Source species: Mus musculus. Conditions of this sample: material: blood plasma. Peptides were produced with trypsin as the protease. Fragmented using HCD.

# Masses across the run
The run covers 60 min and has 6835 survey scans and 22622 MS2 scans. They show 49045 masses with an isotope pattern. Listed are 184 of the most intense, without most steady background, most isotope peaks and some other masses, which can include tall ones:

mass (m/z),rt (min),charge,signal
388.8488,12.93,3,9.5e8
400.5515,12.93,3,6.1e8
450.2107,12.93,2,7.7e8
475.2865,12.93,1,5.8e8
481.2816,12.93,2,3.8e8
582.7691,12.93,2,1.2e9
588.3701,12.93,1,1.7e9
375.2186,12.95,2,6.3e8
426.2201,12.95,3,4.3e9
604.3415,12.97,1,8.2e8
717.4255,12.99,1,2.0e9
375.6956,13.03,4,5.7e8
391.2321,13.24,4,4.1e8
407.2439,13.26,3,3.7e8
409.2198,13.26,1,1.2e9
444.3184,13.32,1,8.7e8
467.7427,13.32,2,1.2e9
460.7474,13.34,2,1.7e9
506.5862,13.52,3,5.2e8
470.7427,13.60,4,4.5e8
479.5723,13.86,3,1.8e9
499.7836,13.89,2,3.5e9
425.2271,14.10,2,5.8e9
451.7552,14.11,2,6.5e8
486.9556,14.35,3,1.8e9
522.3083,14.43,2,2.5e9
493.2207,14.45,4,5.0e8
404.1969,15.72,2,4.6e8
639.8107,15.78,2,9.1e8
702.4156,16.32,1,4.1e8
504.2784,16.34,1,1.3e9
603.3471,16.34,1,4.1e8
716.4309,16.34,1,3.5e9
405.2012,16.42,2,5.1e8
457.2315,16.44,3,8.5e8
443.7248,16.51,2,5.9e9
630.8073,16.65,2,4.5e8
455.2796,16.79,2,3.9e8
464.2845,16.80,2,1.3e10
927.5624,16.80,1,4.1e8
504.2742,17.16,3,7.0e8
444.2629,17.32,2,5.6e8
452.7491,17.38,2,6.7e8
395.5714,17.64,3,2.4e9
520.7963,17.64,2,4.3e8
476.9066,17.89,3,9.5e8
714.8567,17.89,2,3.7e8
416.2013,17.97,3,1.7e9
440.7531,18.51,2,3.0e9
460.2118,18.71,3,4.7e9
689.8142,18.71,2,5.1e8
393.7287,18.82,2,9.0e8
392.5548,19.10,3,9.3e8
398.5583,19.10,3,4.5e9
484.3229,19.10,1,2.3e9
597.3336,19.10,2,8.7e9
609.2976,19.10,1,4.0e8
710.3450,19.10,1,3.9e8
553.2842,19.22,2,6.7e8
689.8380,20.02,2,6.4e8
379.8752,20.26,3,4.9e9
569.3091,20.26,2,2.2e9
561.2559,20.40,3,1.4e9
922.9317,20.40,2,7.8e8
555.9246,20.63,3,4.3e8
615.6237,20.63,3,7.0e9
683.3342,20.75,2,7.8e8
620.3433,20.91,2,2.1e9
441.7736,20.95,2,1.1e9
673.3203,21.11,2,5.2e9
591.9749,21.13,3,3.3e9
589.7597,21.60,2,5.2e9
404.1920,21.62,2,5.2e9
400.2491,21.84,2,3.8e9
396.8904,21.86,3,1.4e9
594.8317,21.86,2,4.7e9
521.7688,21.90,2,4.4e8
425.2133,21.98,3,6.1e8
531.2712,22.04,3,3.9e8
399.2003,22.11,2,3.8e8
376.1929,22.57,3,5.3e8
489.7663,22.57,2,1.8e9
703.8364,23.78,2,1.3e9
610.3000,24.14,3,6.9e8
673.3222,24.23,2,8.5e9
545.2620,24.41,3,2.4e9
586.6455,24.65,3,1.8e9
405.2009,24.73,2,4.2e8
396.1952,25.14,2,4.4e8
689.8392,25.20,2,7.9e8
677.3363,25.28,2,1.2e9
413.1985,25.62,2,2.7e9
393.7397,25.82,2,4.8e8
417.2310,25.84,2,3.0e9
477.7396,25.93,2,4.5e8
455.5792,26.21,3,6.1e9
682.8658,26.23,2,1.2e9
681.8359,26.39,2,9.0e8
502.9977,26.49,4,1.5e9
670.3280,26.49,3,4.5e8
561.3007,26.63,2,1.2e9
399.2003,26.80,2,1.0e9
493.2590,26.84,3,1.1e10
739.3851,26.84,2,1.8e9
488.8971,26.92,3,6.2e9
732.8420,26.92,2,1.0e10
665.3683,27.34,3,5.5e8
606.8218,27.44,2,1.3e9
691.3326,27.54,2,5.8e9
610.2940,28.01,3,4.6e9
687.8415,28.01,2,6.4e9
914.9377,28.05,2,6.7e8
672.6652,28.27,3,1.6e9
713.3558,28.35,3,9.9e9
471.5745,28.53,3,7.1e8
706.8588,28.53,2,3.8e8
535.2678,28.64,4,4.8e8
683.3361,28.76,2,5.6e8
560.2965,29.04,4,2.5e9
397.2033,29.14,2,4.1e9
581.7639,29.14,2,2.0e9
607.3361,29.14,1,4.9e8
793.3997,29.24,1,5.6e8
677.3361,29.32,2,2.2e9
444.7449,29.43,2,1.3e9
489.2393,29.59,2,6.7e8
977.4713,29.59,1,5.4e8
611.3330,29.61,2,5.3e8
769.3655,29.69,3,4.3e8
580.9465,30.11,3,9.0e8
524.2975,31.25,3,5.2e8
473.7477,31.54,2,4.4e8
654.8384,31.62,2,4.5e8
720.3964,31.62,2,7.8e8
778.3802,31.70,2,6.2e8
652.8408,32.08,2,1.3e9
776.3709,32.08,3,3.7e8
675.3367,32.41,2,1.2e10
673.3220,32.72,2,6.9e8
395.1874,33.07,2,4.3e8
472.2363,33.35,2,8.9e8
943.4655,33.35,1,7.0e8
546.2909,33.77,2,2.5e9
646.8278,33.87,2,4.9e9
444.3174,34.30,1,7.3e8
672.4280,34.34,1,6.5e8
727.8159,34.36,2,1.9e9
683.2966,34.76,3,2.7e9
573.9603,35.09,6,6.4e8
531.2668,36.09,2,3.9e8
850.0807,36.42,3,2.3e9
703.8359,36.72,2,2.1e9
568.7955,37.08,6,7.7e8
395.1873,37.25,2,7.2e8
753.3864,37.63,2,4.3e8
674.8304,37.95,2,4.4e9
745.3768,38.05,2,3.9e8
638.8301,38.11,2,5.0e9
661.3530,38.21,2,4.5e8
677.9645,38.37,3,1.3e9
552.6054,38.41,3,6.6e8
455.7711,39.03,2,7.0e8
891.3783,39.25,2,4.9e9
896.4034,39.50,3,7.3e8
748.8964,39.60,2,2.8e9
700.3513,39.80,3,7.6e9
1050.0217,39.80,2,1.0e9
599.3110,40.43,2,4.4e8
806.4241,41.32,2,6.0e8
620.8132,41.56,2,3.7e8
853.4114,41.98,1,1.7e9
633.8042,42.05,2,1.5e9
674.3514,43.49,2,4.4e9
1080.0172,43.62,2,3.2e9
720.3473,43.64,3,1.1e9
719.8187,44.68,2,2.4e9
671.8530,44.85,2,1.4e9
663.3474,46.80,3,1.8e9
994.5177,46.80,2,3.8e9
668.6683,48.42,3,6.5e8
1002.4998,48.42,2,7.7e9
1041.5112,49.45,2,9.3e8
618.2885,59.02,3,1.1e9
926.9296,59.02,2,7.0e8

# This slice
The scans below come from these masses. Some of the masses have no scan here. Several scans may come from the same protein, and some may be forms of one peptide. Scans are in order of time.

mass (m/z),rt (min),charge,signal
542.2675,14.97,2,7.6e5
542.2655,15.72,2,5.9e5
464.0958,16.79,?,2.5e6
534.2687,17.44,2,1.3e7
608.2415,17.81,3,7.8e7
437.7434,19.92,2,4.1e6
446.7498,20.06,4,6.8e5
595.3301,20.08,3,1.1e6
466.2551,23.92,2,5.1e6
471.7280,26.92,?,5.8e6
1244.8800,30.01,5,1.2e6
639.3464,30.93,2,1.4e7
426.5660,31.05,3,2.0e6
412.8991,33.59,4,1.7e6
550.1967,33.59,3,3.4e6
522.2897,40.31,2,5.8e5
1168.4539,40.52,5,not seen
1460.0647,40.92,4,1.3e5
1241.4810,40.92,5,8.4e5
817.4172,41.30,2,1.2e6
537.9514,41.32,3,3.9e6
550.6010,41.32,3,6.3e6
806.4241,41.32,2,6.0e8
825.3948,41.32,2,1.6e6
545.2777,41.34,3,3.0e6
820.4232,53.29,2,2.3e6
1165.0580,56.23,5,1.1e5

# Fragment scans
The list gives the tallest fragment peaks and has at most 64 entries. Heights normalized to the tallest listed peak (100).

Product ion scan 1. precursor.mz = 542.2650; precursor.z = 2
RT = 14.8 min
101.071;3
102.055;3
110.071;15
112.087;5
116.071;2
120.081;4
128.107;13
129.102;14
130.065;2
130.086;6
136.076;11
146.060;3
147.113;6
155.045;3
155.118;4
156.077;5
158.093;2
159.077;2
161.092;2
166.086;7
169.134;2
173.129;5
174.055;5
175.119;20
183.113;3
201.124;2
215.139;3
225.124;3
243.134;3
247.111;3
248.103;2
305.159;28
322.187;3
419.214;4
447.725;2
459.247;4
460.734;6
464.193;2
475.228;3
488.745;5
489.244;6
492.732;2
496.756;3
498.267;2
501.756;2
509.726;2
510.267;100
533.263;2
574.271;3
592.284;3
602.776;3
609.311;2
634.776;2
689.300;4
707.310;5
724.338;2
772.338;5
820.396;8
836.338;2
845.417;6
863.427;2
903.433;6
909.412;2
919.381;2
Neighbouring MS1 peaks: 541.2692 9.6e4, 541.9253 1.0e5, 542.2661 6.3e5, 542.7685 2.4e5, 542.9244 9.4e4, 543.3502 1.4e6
Peptide: VM[Oxidation]LDYRDR (confident)
From: Afamin (Afm, O89020)
Assigned peaks:
175.119	y(1) +R
609.311	y(4) +YRD
305.159	y(4)++
724.338	y(5) +D
419.214	y(6)++ +L
492.732	y(7)++ +M[Oxidation]
247.111	b(2) +VM[Oxidation]
909.412	b(7)
158.093	y(1)-NH3
592.284	y(4)-NH3
707.310	y(5)-NH3
820.396	y(6)-NH3
460.734	y(7)-CH4SO++
183.113	b(2)-CH4SO
845.417	b(7)-CH4SO
510.267	precursor-CH4SO++
533.263	precursor-H2O++
112.087	imm(R-NH3)
136.076	imm(Y)

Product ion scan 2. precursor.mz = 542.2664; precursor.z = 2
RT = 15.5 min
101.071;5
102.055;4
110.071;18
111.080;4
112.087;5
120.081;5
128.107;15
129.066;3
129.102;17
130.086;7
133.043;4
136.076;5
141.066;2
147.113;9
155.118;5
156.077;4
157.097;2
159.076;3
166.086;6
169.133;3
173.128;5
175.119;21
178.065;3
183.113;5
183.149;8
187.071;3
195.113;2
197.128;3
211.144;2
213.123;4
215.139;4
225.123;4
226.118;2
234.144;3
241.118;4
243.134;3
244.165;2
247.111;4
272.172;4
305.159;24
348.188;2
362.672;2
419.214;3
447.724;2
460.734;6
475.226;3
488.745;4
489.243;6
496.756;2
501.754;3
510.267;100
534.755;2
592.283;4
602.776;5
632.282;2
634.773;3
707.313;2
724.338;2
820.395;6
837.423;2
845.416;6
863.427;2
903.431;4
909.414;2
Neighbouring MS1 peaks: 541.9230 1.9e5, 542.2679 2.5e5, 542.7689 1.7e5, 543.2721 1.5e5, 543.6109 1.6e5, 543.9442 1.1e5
The same precursor as scan 1. Recurring here: scan 1's b(2), b(7), y(1), y(4)++, y(5) and y(6)++.
Peptide: VM[Oxidation]LDYRDR (confident)
From: Afamin (Afm, O89020)
Assigned peaks:
175.119	y(1) +R
305.159	y(4)++ +YRD
724.338	y(5) +D
362.672	y(5)++
837.423	y(6) +L
419.214	y(6)++
247.111	b(2) +VM[Oxidation]
475.226	b(4) +LD
909.414	b(7) +YRD
592.283	y(4)-NH3
707.313	y(5)-NH3
820.395	y(6)-NH3
183.113	b(2)-CH4SO
845.416	b(7)-CH4SO
510.267	precursor-CH4SO++
112.087	imm(R-NH3)
136.076	imm(Y)

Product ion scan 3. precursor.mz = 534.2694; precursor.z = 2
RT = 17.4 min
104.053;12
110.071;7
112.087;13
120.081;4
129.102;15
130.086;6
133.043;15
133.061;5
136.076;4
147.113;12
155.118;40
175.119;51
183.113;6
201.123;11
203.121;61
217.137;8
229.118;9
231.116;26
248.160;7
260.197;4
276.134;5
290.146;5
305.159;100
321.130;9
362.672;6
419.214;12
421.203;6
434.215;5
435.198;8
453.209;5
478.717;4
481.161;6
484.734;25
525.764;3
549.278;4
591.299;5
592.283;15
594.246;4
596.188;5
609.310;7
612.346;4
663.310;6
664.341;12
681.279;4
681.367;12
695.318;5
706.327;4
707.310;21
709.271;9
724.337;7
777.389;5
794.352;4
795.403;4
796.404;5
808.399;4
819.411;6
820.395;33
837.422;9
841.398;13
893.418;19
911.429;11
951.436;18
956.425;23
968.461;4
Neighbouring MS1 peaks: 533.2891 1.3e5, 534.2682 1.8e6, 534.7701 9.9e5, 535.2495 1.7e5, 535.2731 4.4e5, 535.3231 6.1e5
Compared with scan 1, this peptide measures about 15.99 Da lighter. Shared peaks include scan 1's y(1), y(4), y(4)++, y(5) and y(6)++. Moved by the same mass, divided by the ion's charge: scan 1's b(2) to 231.116, b(7) to 893.418, y(7)++ to 484.734.
Peptide: VMLDYRDR (confident)
From: Afamin (Afm, O89020)
Assigned peaks:
175.119	y(1) +R
290.146	y(2) +D
609.310	y(4) +YR
305.159	y(4)++
724.337	y(5) +D
362.672	y(5)++
837.422	y(6) +L
419.214	y(6)++
968.461	y(7) +M
484.734	y(7)++
231.116	b(2) +VM
893.418	b(7)
591.299	y(4)-H2O
592.283	y(4)-NH3
706.327	y(5)-H2O
707.310	y(5)-NH3
819.411	y(6)-H2O
820.395	y(6)-NH3
951.436	y(7)-NH3
203.121	a(2)
201.123	int. LD-CO
229.118	int. LD
435.198	int. DYR
104.053	imm(M)
112.087	imm(R-NH3)
136.076	imm(Y)

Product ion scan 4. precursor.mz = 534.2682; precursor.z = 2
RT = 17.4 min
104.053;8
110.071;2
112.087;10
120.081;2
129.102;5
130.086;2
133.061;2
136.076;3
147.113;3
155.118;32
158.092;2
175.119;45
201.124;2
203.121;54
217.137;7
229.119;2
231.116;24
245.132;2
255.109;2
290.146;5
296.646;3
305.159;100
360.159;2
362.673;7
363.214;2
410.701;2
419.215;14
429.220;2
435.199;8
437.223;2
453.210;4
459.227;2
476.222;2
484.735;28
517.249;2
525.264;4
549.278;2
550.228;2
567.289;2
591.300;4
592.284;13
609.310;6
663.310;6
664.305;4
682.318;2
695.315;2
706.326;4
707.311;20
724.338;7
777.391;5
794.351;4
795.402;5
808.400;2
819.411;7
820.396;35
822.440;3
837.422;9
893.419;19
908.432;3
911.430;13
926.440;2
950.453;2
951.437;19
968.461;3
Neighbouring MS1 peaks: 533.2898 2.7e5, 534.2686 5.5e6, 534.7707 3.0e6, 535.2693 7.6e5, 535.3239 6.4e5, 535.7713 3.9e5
The same precursor as scan 3 and at about the same time. Recurring here: that scan's y(4), y(4)++, y(5), y(5)++, y(6), y(6)++, y(7) and y(7)++.
Peptide: VMLDYRDR (confident)
From: Afamin (Afm, O89020)
Assigned peaks:
175.119	y(1) +R
290.146	y(2) +D
609.310	y(4) +YR
305.159	y(4)++
724.338	y(5) +D
362.673	y(5)++
837.422	y(6) +L
419.215	y(6)++
968.461	y(7) +M
484.735	y(7)++
231.116	b(2) +VM
459.227	b(4) +LD
893.419	b(7) +YRD
158.092	y(1)-NH3
429.220	y(3)-NH3
591.300	y(4)-H2O
592.284	y(4)-NH3
296.646	y(4)-NH3++
706.326	y(5)-H2O
707.311	y(5)-NH3
819.411	y(6)-H2O
820.396	y(6)-NH3
410.701	y(6)-NH3++
950.453	y(7)-H2O
951.437	y(7)-NH3
476.222	y(7)-NH3++
203.121	a(2)
525.264	precursor-H2O++
201.124	int. LD-CO
217.137	int. ML-CO
229.119	int. LD
245.132	int. ML
360.159	int. MLD
435.199	int. DYR
550.228	int. DYRD
104.053	imm(M)
112.087	imm(R-NH3)
136.076	imm(Y)

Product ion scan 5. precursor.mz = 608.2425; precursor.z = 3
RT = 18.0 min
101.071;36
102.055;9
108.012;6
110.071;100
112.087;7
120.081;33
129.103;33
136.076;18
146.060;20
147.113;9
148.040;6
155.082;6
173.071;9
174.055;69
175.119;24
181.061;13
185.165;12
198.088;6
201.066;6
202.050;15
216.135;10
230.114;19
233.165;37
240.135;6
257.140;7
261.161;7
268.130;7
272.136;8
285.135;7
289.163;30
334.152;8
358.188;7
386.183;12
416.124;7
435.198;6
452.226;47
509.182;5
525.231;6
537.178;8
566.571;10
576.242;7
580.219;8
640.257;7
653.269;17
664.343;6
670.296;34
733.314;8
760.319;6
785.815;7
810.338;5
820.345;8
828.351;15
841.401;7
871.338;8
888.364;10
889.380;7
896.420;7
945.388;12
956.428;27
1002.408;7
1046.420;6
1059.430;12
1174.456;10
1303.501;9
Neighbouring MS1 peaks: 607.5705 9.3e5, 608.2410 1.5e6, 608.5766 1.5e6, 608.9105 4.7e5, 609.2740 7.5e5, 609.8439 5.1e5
Peptide: not identified

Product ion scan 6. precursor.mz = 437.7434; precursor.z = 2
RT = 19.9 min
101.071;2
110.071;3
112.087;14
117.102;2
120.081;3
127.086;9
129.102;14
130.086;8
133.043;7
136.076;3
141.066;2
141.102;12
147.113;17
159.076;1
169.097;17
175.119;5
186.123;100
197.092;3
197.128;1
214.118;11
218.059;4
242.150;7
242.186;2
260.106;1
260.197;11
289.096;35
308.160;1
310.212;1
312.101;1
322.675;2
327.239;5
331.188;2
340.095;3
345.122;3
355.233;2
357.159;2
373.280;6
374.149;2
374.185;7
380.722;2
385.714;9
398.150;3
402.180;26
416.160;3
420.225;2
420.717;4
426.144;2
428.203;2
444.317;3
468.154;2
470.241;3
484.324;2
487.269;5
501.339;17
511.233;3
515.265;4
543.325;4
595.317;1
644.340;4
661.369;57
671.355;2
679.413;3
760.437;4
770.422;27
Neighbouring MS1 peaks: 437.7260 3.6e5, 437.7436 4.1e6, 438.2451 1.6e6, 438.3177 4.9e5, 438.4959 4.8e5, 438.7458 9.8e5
Peptide: NVC[Carbamidomethyl]GALIK (confident)
From: Afamin (Afm, O89020)
Assigned peaks:
147.113	y(1) +K
260.197	y(2) +I
373.280	y(3) +L
444.317	y(4) +A
501.339	y(5) +G
661.369	y(6) +C[Carbamidomethyl]
331.188	y(6)++
760.437	y(7) +V
380.722	y(7)++
214.118	b(2) +NV
374.149	b(3) +C[Carbamidomethyl]
129.102	y(1)-H2O
130.086	y(1)-NH3
242.186	y(2)-H2O
644.340	y(6)-NH3
322.675	y(6)-NH3++
197.092	b(2)-NH3
186.123	a(2)
218.059	int. C[Carbamidomethyl]G
242.150	int. GAL
260.106	int. VC[Carbamidomethyl]
289.096	int. C[Carbamidomethyl]GA
355.233	int. GALI
402.180	int. C[Carbamidomethyl]GAL
133.043	imm(C(cam))

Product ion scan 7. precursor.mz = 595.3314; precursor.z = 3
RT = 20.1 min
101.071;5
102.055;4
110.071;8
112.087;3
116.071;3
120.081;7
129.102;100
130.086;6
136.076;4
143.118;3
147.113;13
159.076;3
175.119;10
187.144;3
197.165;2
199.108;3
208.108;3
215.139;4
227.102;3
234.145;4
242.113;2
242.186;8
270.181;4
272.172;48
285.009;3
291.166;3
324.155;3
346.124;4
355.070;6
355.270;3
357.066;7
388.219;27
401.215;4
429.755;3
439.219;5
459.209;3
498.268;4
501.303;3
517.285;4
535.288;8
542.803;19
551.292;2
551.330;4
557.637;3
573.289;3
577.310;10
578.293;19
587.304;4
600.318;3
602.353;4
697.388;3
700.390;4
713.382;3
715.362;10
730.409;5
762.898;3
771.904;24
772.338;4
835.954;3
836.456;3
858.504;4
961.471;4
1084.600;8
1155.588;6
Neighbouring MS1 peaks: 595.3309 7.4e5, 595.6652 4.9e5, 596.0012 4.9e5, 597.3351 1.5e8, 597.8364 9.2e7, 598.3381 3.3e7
Peptide: IKLTEDPEKQTLPGSK (confident)
From: Nicotinate phosphoribosyltransferase (Naprt, Q8CC86)
Assigned peaks:
147.113	y(1) +K
234.145	y(2) +S
291.166	y(3) +G
388.219	y(4) +P
501.303	y(5) +L
602.353	y(6) +T
730.409	y(7) +Q
858.504	y(8) +K
429.755	y(8)++
1084.600	y(10) +PE
542.803	y(10)++
600.318	y(11)++ +D
715.362	y(13)++ +TE
771.904	y(14)++ +L
835.954	y(15)++ +K
557.637	y(15)+++
242.186	b(2) +IK
355.270	b(3) +L
700.390	b(6) +TED
129.102	y(1)-H2O
130.086	y(1)-NH3
713.382	y(7)-NH3
762.898	y(14)-H2O++
242.113	int. PGS
346.124	int. TED
459.209	int. LTED
697.388	int. PEKQTL
101.071	imm(Q)
102.055	imm(E)
836.456	y(15)++ 13C

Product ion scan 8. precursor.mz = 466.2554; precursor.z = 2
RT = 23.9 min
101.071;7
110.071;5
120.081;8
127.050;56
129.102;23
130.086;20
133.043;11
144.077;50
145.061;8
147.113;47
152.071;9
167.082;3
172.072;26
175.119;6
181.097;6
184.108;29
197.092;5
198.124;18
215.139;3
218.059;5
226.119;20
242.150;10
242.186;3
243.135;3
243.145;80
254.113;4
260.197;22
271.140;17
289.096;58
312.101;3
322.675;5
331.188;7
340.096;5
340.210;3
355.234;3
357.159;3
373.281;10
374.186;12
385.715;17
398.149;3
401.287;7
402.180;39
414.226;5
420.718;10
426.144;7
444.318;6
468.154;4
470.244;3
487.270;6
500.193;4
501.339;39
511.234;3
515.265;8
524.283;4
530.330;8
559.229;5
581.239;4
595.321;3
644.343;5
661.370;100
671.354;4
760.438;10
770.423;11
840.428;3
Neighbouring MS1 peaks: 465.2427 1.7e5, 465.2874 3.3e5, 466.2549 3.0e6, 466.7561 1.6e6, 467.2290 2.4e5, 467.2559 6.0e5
Compared with scan 6, the neutral mass is about 57.02 Da heavier. Recurring here: that scan's y(1), y(2), y(3), y(4), y(5), y(6), y(6)++ and y(7). Shifted by that mass: that scan's b(2) to 271.140.
Peptide: [Carbamidomethyl]-NVC[Carbamidomethyl]GALIK (probable)
From: Afamin (Afm, O89020)
Assigned peaks:
147.113	y(1) +K
260.197	y(2) +I
373.281	y(3) +L
444.318	y(4) +A
501.339	y(5) +G
661.370	y(6) +C[Carbamidomethyl]
331.188	y(6)++
760.438	y(7) +V
172.072	b(1) +[Carbamidomethyl]-N
271.140	b(2) +V
559.229	b(5) +C[Carbamidomethyl]GA
129.102	y(1)-H2O
130.086	y(1)-NH3
242.186	y(2)-H2O
644.343	y(6)-NH3
322.675	y(6)-NH3++
254.113	b(2)-NH3
144.077	a(1)
243.145	a(2)
218.059	int. C[Carbamidomethyl]G
242.150	int. GAL
289.096	int. C[Carbamidomethyl]GA
355.234	int. GALI
402.180	int. C[Carbamidomethyl]GAL
133.043	imm(C(cam))

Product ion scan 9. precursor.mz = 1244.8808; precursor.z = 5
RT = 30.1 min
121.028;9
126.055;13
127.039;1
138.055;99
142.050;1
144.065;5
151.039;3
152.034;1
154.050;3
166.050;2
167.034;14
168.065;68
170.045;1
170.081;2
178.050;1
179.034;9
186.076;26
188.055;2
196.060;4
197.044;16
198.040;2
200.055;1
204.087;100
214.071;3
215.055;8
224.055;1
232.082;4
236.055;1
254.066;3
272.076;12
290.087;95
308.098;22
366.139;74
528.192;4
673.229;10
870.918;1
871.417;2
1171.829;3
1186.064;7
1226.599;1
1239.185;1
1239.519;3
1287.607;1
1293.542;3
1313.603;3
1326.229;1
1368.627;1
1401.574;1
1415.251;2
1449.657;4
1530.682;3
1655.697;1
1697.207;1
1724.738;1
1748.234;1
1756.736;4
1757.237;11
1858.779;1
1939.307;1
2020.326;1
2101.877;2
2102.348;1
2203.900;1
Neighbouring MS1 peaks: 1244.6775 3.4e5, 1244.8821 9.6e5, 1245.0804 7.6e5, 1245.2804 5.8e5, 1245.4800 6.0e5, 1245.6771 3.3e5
Peptide: unidentified

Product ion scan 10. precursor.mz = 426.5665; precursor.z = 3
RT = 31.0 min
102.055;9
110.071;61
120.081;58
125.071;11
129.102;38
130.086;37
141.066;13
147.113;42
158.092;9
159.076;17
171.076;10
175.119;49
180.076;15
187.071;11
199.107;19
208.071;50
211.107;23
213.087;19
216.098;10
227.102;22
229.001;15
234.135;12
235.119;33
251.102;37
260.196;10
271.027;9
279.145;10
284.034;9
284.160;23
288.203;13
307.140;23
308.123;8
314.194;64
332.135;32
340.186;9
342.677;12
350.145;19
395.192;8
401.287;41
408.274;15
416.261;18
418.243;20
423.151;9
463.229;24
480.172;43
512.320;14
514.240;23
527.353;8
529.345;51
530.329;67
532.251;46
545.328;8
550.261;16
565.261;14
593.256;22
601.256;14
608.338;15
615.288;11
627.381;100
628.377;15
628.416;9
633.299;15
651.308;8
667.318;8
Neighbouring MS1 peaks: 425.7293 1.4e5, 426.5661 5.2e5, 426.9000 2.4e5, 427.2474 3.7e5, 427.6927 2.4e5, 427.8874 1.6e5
Peptide: HPDLSTPELLR (confident)
From: Afamin (Afm, O89020)
Assigned peaks:
175.119	y(1) +R
288.203	y(2) +L
401.287	y(3) +L
530.329	y(4) +E
627.381	y(5) +P
314.194	y(5)++
235.119	b(2) +HP
350.145	b(3) +D
463.229	b(4) +L
550.261	b(5) +S
651.308	b(6) +T
158.092	y(1)-NH3
512.320	y(4)-H2O
332.135	b(3)-H2O
532.251	b(5)-H2O
633.299	b(6)-H2O
199.107	int. TP
213.087	int. PD
227.102	int. PE
340.186	int. PEL
102.055	imm(E)
110.071	imm(H)

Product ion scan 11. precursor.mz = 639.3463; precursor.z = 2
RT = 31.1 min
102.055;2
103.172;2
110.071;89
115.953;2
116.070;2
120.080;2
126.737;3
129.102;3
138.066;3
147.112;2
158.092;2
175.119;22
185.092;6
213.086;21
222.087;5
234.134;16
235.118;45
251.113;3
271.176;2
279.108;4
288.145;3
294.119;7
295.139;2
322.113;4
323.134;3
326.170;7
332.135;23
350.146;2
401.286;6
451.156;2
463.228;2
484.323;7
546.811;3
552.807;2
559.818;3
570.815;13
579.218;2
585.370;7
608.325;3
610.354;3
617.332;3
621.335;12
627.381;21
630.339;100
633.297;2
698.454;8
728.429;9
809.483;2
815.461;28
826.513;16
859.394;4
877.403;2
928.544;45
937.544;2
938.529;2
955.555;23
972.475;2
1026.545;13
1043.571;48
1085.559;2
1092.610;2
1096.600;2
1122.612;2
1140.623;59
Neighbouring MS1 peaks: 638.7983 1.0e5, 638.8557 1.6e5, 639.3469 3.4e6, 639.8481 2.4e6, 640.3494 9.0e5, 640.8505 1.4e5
The same neutral mass as scan 10, at another charge and at about the same time. Recurring here: scan 10's b(2), b(3), b(4), y(1), y(3) and y(5).
Peptide: HPDLSTPELLR (confident)
From: Afamin (Afm, O89020)
Assigned peaks:
175.119	y(1) +R
401.286	y(3) +LL
627.381	y(5) +PE
728.429	y(6) +T
815.461	y(7) +S
928.544	y(8) +L
1043.571	y(9) +D
1140.623	y(10) +P
570.815	y(10)++
235.118	b(2) +HP
350.146	b(3) +D
463.228	b(4) +L
877.403	b(8)
158.092	y(1)-NH3
271.176	y(2)-NH3
610.354	y(5)-NH3
1026.545	y(9)-NH3
1122.612	y(10)-H2O
332.135	b(3)-H2O
633.297	b(6)-H2O
859.394	b(8)-H2O
972.475	b(9)-H2O
1085.559	b(10)-H2O
630.339	precursor-H2O++
185.092	int. PD-CO
213.086	int. PD
326.170	int. PDL
102.055	imm(E)
110.071	imm(H)

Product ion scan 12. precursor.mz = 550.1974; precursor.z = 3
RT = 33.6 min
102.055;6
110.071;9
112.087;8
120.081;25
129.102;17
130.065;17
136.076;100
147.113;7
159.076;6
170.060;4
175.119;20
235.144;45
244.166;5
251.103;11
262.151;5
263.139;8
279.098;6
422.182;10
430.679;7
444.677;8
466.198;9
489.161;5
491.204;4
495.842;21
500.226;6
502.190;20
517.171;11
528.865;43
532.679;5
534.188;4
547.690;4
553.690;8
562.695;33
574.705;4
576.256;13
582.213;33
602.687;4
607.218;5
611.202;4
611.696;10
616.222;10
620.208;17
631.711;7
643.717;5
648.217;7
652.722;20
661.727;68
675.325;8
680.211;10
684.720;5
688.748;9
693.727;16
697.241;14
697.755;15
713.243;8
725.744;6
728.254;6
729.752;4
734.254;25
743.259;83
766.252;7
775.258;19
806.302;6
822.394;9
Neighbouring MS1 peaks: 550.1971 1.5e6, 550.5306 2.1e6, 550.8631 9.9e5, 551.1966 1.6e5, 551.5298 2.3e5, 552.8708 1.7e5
Peptide: VYM[Oxidation]DFLEDC[Carbamidomethyl]C[Carbamidomethyl]SR + a calcium ion in place of two protons (+37.947 Da) (site open) (probable)
From: Afamin (Afm, O89020)
Assigned peaks:
175.119	y(1) +R
262.151	y(2) +S
422.182	y(3) +C[Carbamidomethyl]
582.213	y(4) +C[Carbamidomethyl]
697.241	y(5) +D
489.161	y(7)++ +LE[Cation:Ca]
562.695	y(8)++ +F
620.208	y(9)++ +D
693.727	y(10)++ +M[Oxidation]
775.258	y(11)++ +Y
517.171	y(11)+++
263.139	b(2) +VY
680.211	y(5)-NH3
553.690	y(8)-H2O++
611.202	y(9)-H2O++
611.696	y(9)-NH3++
661.727	y(10)-CH4SO++
684.720	y(10)-H2O++
743.259	y(11)-CH4SO++
766.252	y(11)-H2O++
235.144	a(2)
528.865	precursor-CH4SO+++
112.087	imm(R-NH3)
120.081	imm(F)
136.076	imm(Y)

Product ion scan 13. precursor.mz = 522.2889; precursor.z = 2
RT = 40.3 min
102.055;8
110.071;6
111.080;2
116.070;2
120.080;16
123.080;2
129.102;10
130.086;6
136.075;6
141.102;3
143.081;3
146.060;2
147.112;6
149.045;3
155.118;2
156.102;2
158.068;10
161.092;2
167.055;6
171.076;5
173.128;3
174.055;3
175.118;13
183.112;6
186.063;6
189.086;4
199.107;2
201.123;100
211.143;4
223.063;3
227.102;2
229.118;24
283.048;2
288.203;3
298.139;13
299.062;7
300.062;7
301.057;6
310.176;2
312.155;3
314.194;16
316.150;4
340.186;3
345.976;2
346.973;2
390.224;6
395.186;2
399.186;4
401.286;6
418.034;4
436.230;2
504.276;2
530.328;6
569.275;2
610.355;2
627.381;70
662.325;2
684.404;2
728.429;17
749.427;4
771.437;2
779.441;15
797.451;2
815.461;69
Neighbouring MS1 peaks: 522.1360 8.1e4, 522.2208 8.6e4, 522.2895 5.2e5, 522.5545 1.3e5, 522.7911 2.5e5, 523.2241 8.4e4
Relative to scan 10, the neutral mass is about 234.11 Da lighter. Recurring here: scan 10's y(1), y(2), y(3), y(4), y(5) and y(5)++. Moved by the same mass: scan 10's b(4) to 229.118 (b(2) here), b(5) to 316.150 (b(3) here).
Peptide: DLSTPELLR (confident)
From: Afamin (Afm, O89020)
Assigned peaks:
175.118	y(1) +R
288.203	y(2) +L
401.286	y(3) +L
530.328	y(4) +E
627.381	y(5) +P
314.194	y(5)++
728.429	y(6) +T
815.461	y(7) +S
229.118	b(2) +DL
316.150	b(3) +S
610.355	y(5)-NH3
797.451	y(7)-H2O
298.139	b(3)-H2O
399.186	b(4)-H2O
201.123	a(2)
161.092	int. ST-CO
171.076	int. ST-H2O
189.086	int. ST
199.107	int. TP
227.102	int. PE
340.186	int. PEL
102.055	imm(E)

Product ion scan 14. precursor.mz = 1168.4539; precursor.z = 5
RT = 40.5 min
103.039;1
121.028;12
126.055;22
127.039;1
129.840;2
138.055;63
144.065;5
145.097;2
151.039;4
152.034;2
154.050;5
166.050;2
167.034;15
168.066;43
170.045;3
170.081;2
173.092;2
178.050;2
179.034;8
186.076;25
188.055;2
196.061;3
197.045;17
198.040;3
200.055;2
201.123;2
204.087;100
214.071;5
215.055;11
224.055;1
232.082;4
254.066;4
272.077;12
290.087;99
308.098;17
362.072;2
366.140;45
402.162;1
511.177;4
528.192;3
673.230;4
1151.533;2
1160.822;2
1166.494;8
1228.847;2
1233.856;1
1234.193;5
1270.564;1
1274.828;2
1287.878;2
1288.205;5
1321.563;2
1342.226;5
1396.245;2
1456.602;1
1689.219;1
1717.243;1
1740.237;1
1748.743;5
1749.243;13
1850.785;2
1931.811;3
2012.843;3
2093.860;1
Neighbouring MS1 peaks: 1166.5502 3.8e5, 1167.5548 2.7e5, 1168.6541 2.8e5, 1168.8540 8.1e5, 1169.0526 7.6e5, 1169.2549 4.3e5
Peptide: no confident match

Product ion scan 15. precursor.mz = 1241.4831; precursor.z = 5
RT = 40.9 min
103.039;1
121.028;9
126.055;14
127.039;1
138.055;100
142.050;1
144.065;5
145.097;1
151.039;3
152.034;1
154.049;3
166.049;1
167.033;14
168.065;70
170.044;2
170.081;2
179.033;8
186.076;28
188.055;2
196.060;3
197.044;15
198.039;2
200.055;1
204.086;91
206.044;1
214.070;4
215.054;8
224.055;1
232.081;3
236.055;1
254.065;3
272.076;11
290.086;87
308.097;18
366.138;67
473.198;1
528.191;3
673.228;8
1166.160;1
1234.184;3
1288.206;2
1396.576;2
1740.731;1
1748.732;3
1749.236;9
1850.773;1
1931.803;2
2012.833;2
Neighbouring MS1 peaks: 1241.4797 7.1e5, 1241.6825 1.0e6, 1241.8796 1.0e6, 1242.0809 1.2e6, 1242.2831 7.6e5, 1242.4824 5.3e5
Peptide: not identified

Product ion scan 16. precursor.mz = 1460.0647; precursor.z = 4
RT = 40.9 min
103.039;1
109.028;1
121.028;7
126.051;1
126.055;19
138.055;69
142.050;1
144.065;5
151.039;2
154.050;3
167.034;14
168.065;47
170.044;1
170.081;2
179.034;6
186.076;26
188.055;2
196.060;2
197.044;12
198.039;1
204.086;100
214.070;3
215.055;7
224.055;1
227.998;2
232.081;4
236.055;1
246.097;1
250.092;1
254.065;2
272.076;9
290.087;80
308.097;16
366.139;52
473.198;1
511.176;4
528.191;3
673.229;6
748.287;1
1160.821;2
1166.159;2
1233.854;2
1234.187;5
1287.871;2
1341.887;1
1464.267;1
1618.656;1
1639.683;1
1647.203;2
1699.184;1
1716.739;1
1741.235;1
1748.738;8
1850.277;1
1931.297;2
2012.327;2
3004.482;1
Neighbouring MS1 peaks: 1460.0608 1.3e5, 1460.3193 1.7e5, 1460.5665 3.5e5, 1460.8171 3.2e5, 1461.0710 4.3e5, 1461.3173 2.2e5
Peptide: unassigned

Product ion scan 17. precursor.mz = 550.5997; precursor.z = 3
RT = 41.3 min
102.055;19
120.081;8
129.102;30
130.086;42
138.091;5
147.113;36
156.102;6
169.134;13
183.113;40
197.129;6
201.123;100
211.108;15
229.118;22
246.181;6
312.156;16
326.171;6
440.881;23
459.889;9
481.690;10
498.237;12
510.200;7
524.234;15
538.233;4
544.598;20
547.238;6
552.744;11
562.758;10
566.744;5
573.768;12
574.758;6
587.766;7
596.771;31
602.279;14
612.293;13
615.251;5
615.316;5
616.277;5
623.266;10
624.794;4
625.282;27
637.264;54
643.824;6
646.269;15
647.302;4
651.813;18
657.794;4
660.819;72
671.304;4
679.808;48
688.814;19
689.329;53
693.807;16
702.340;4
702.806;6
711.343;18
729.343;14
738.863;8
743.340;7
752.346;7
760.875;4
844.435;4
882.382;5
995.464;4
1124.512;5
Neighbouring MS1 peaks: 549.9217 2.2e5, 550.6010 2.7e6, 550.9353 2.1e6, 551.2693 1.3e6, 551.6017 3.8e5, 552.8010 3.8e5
Peptide: unidentified

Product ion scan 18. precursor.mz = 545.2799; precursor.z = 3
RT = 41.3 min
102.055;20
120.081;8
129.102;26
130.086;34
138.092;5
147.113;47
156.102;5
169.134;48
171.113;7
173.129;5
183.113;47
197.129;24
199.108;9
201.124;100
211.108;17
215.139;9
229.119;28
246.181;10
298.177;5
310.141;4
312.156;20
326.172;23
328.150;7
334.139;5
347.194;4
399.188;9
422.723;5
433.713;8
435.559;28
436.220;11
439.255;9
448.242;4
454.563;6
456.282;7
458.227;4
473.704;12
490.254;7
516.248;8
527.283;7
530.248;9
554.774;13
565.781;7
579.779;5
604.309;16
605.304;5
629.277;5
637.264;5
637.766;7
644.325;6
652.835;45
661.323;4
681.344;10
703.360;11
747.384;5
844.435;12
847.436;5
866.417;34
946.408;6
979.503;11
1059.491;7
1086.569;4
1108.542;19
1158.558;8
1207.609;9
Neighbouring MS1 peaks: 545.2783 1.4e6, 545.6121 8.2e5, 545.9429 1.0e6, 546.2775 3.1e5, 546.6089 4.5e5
Peptide: unknown

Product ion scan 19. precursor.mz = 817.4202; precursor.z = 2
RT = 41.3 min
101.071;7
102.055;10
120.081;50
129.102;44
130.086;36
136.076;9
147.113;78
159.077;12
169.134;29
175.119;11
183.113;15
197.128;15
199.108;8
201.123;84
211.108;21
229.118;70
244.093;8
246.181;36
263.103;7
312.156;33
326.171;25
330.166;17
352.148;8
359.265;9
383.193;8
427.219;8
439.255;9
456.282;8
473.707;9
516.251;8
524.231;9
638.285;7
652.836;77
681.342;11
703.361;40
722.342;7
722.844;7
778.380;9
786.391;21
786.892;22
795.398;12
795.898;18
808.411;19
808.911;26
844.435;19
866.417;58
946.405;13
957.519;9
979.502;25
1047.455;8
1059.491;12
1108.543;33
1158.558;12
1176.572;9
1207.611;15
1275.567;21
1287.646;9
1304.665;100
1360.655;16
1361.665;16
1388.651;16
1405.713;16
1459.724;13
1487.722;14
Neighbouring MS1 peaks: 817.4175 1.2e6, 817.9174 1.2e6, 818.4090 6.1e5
Peptide: EVTPVELPNC[Carbamidomethyl]NLVK + a sodium ion in place of a proton (+21.982 Da) (site open) (probable)
From: Serum paraoxonase/arylesterase 1 (Pon1, P52430)
Assigned peaks:
147.113	y(1) +K
246.181	y(2) +V
359.265	y(3) +L
844.435	y(7)
957.519	y(8) +L
1108.543	y(9) +E[Cation:Na]
1207.611	y(10) +V
1304.665	y(11) +P
652.836	y(11)++
1405.713	y(12) +T
703.361	y(12)++
229.118	b(2) +EV
330.166	b(3) +T
427.219	b(4) +P
1275.567	b(11)
1388.651	b(12) +L
1487.722	b(13) +V
129.102	y(1)-H2O
130.086	y(1)-NH3
456.282	y(4)-NH3
1287.646	y(11)-NH3
211.108	b(2)-H2O
312.156	b(3)-H2O
102.055	a(1)
201.123	a(2)
1360.655	a(12)
1459.724	a(13)
808.411	precursor-H2O++
169.134	int. PV-CO
197.128	int. PV
199.108	int. TP
808.911	precursor-H2O++ 13C
1361.665	a(12) 13C

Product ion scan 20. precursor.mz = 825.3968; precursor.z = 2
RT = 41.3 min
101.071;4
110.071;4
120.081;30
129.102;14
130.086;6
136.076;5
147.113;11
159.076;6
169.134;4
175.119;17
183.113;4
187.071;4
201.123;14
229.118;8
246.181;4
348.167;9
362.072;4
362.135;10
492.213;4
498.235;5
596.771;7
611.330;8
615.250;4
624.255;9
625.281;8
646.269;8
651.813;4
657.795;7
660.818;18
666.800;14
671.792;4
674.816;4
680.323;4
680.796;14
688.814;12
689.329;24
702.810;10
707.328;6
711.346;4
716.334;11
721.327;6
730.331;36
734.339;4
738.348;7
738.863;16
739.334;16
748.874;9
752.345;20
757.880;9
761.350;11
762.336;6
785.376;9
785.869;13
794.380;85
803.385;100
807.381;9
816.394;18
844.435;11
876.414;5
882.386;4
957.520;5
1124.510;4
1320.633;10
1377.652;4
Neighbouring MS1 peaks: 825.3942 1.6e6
Relative to scan 19, this peptide measures about 15.95 Da heavier. Recurring here: scan 19's b(2), y(1), y(2), y(7) and y(8). Shifted by that mass, divided by the ion's charge: scan 19's y(9) to 1124.510, y(11) to 1320.633, y(11)++ to 660.818, y(12)++ to 711.346.
Peptide: EVTPVELPNC[Carbamidomethyl]NLVK, carrying a calcium ion in place of two protons (+37.947 Da) at an undetermined site (likely)
From: Serum paraoxonase/arylesterase 1 (Pon1, P52430), if the peptide is right
Assigned peaks:
147.113	y(1) +K
246.181	y(2) +V
844.435	y(7)
957.520	y(8) +L
1124.510	y(9) +E[Cation:Ca]
1320.633	y(11) +PV
660.818	y(11)++
711.346	y(12)++ +T
229.118	b(2) +EV
129.102	y(1)-H2O
130.086	y(1)-NH3
651.813	y(11)-H2O++
201.123	a(2)
816.394	precursor-H2O++

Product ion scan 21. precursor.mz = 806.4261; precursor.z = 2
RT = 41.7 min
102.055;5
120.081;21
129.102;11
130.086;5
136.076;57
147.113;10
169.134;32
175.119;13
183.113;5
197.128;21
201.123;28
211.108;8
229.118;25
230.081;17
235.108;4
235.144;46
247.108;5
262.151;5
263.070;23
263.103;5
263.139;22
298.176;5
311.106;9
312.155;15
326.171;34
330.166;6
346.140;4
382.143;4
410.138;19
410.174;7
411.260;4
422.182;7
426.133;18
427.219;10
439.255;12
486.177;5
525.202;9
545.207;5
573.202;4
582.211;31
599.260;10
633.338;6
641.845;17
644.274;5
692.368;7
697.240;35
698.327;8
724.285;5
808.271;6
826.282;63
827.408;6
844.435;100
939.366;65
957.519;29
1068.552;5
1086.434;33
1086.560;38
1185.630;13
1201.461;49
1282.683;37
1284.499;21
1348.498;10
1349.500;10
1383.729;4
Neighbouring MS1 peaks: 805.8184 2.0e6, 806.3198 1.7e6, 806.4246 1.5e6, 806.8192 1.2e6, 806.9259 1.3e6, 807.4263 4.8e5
Relative to scan 19, the neutral mass is about 21.99 Da lighter. Recurring here: scan 19's b(2), b(3), b(4), y(1), y(7) and y(8). Moved by the same mass, divided by the ion's charge: that scan's y(9) to 1086.560, y(10) to 1185.630, y(11) to 1282.683, y(11)++ to 641.845, y(12) to 1383.729.
Peptide: EVTPVELPNC[Carbamidomethyl]NLVK (confident)
From: Serum paraoxonase/arylesterase 1 (Pon1, P52430)
Assigned peaks:
147.113	y(1) +K
633.338	y(5)
844.435	y(7) +PN
957.519	y(8) +L
1086.560	y(9) +E
1185.630	y(10) +V
1282.683	y(11) +P
641.845	y(11)++
1383.729	y(12) +T
692.368	y(12)++
229.118	b(2) +EV
330.166	b(3) +T
427.219	b(4) +P
129.102	y(1)-H2O
130.086	y(1)-NH3
827.408	y(7)-NH3
1068.552	y(9)-H2O
211.108	b(2)-H2O
312.155	b(3)-H2O
102.055	a(1)
201.123	a(2)
298.176	int. VTP
326.171	int. PVE
439.255	int. PVEL
486.177	int. PNC[Carbamidomethyl]N
599.260	int. PNC[Carbamidomethyl]NL
698.327	int. PNC[Carbamidomethyl]NLV
Likely also present: VYM[Oxidation]DFLEDC[Carbamidomethyl]C[Carbamidomethyl]SR, charge 2, m/z 805.82; its peaks: y(1) 175.119, y(2) 262.151, b(2) 263.139, b(3) 410.174, y(3) 422.182, b(4) 525.202, y(4) 582.211, y(5) 697.240, y(6) 826.282, y(7) 939.366, y(8) 1086.434, y(9) 1201.461, y(10) 1348.498

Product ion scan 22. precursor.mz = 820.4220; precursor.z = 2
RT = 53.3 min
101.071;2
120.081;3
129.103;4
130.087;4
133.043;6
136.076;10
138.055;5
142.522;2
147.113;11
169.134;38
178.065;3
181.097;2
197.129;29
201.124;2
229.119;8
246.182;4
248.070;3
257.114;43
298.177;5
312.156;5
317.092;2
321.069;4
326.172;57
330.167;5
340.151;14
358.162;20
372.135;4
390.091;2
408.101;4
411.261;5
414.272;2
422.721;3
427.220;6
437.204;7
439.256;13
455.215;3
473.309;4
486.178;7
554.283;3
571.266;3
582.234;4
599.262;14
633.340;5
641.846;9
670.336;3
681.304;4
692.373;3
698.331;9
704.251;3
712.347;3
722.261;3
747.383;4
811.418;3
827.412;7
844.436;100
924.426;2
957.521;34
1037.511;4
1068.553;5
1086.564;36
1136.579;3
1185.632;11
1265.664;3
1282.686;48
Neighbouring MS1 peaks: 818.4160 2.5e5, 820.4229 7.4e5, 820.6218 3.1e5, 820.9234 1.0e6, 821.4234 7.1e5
Against scan 21, this peptide measures about 27.99 Da heavier. Recurring here: scan 21's y(5), y(7), y(8), y(9), y(10), y(11), y(11)++ and y(12)++. Shifted by that mass: that scan's b(2) to 257.114, b(3) to 358.162, b(4) to 455.215.
Peptide: [Formyl]-EVTPVELPNC[Carbamidomethyl]NLVK (probable)
From: Serum paraoxonase/arylesterase 1 (Pon1, P52430)
Assigned peaks:
147.113	y(1) +K
246.182	y(2) +V
473.309	y(4) +NL
633.340	y(5) +C[Carbamidomethyl]
747.383	y(6) +N
844.436	y(7) +P
422.721	y(7)++
957.521	y(8) +L
1086.564	y(9) +E
1185.632	y(10) +V
1282.686	y(11) +P
641.846	y(11)++
692.373	y(12)++ +T
257.114	b(2) +[Formyl]-EV
358.162	b(3) +T
455.215	b(4) +P
554.283	b(5) +V
129.103	y(1)-H2O
130.087	y(1)-NH3
827.412	y(7)-NH3
1068.553	y(9)-H2O
1265.664	y(11)-NH3
340.151	b(3)-H2O
437.204	b(4)-H2O
229.119	a(2)
330.167	a(3)
427.220	a(4)
811.418	precursor-H2O++
169.134	int. PV-CO
197.129	int. PV
201.124	int. VT
298.177	int. VTP
326.172	int. PVE
372.135	int. PNC[Carbamidomethyl]
439.256	int. PVEL
486.178	int. PNC[Carbamidomethyl]N
599.262	int. PNC[Carbamidomethyl]NL
698.331	int. PNC[Carbamidomethyl]NLV
133.043	imm(C(cam))

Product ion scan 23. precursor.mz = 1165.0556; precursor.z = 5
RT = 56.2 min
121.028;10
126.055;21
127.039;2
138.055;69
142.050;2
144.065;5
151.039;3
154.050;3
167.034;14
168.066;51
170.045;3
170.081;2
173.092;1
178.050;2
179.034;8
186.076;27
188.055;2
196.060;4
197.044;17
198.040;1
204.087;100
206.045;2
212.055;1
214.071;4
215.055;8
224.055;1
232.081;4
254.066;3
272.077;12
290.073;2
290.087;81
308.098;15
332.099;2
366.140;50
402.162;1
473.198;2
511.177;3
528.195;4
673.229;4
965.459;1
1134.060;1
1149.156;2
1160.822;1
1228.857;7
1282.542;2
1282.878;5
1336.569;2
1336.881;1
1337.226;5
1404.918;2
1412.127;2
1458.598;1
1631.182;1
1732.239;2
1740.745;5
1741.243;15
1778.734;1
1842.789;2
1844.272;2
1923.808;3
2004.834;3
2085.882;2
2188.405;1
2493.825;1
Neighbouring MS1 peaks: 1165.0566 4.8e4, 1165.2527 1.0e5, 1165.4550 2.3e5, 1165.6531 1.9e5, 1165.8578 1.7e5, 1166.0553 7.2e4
Peptide: no reliable match

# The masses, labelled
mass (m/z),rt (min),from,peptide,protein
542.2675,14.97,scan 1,VM[Oxidation]LDYRDR,Afm
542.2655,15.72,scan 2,VM[Oxidation]LDYRDR,Afm
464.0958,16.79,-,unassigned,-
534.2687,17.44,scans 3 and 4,VMLDYRDR,Afm
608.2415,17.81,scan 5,unassigned,-
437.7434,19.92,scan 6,NVC[Carbamidomethyl]GALIK,Afm
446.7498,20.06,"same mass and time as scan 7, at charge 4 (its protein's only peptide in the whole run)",IKLTEDPEKQTLPGSK,Naprt (rests on one peptide)
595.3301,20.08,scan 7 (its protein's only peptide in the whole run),IKLTEDPEKQTLPGSK,Naprt (rests on one peptide)
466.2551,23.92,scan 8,[Carbamidomethyl]-NVC[Carbamidomethyl]GALIK,Afm
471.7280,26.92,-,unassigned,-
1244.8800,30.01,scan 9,unassigned,-
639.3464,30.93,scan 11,HPDLSTPELLR,Afm
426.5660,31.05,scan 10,HPDLSTPELLR,Afm
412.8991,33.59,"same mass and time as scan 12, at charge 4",VYM[Oxidation]DFLEDC[Carbamidomethyl]C[Carbamidomethyl]SR + a calcium ion in place of two protons (+37.947 Da) (site open),Afm
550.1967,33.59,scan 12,VYM[Oxidation]DFLEDC[Carbamidomethyl]C[Carbamidomethyl]SR with a calcium ion in place of two protons (+37.947 Da); the site is not settled,Afm
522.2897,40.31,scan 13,DLSTPELLR,Afm
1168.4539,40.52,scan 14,unassigned,-
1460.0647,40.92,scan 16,unassigned,-
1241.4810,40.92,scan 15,unassigned,-
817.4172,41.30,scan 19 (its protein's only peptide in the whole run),EVTPVELPNC[Carbamidomethyl]NLVK + a sodium ion in place of a proton (+21.982 Da) (site open),Pon1 (rests on one peptide)
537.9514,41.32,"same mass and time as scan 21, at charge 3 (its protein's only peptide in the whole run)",EVTPVELPNC[Carbamidomethyl]NLVK,Pon1 (rests on one peptide)
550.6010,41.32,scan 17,unassigned,-
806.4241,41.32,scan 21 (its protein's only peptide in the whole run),EVTPVELPNC[Carbamidomethyl]NLVK,Pon1 (rests on one peptide)
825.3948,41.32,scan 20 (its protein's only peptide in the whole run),EVTPVELPNC[Carbamidomethyl]NLVK with a calcium ion in place of two protons (+37.947 Da); the site is not settled (uncertain),"Pon1, if the peptide is right (rests on one peptide)"
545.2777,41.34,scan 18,unassigned,-
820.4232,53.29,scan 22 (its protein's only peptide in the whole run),[Formyl]-EVTPVELPNC[Carbamidomethyl]NLVK,Pon1 (rests on one peptide)
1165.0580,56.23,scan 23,unassigned,-

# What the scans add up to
- Scans 1, 2, 3, 4, 6, 8, 10, 11, 12 and 13: 5 peptides of Afamin (Afm, O89020). These scans cover residues 69-76, 222-229, 362-372 and 376-387 of its 608 residues.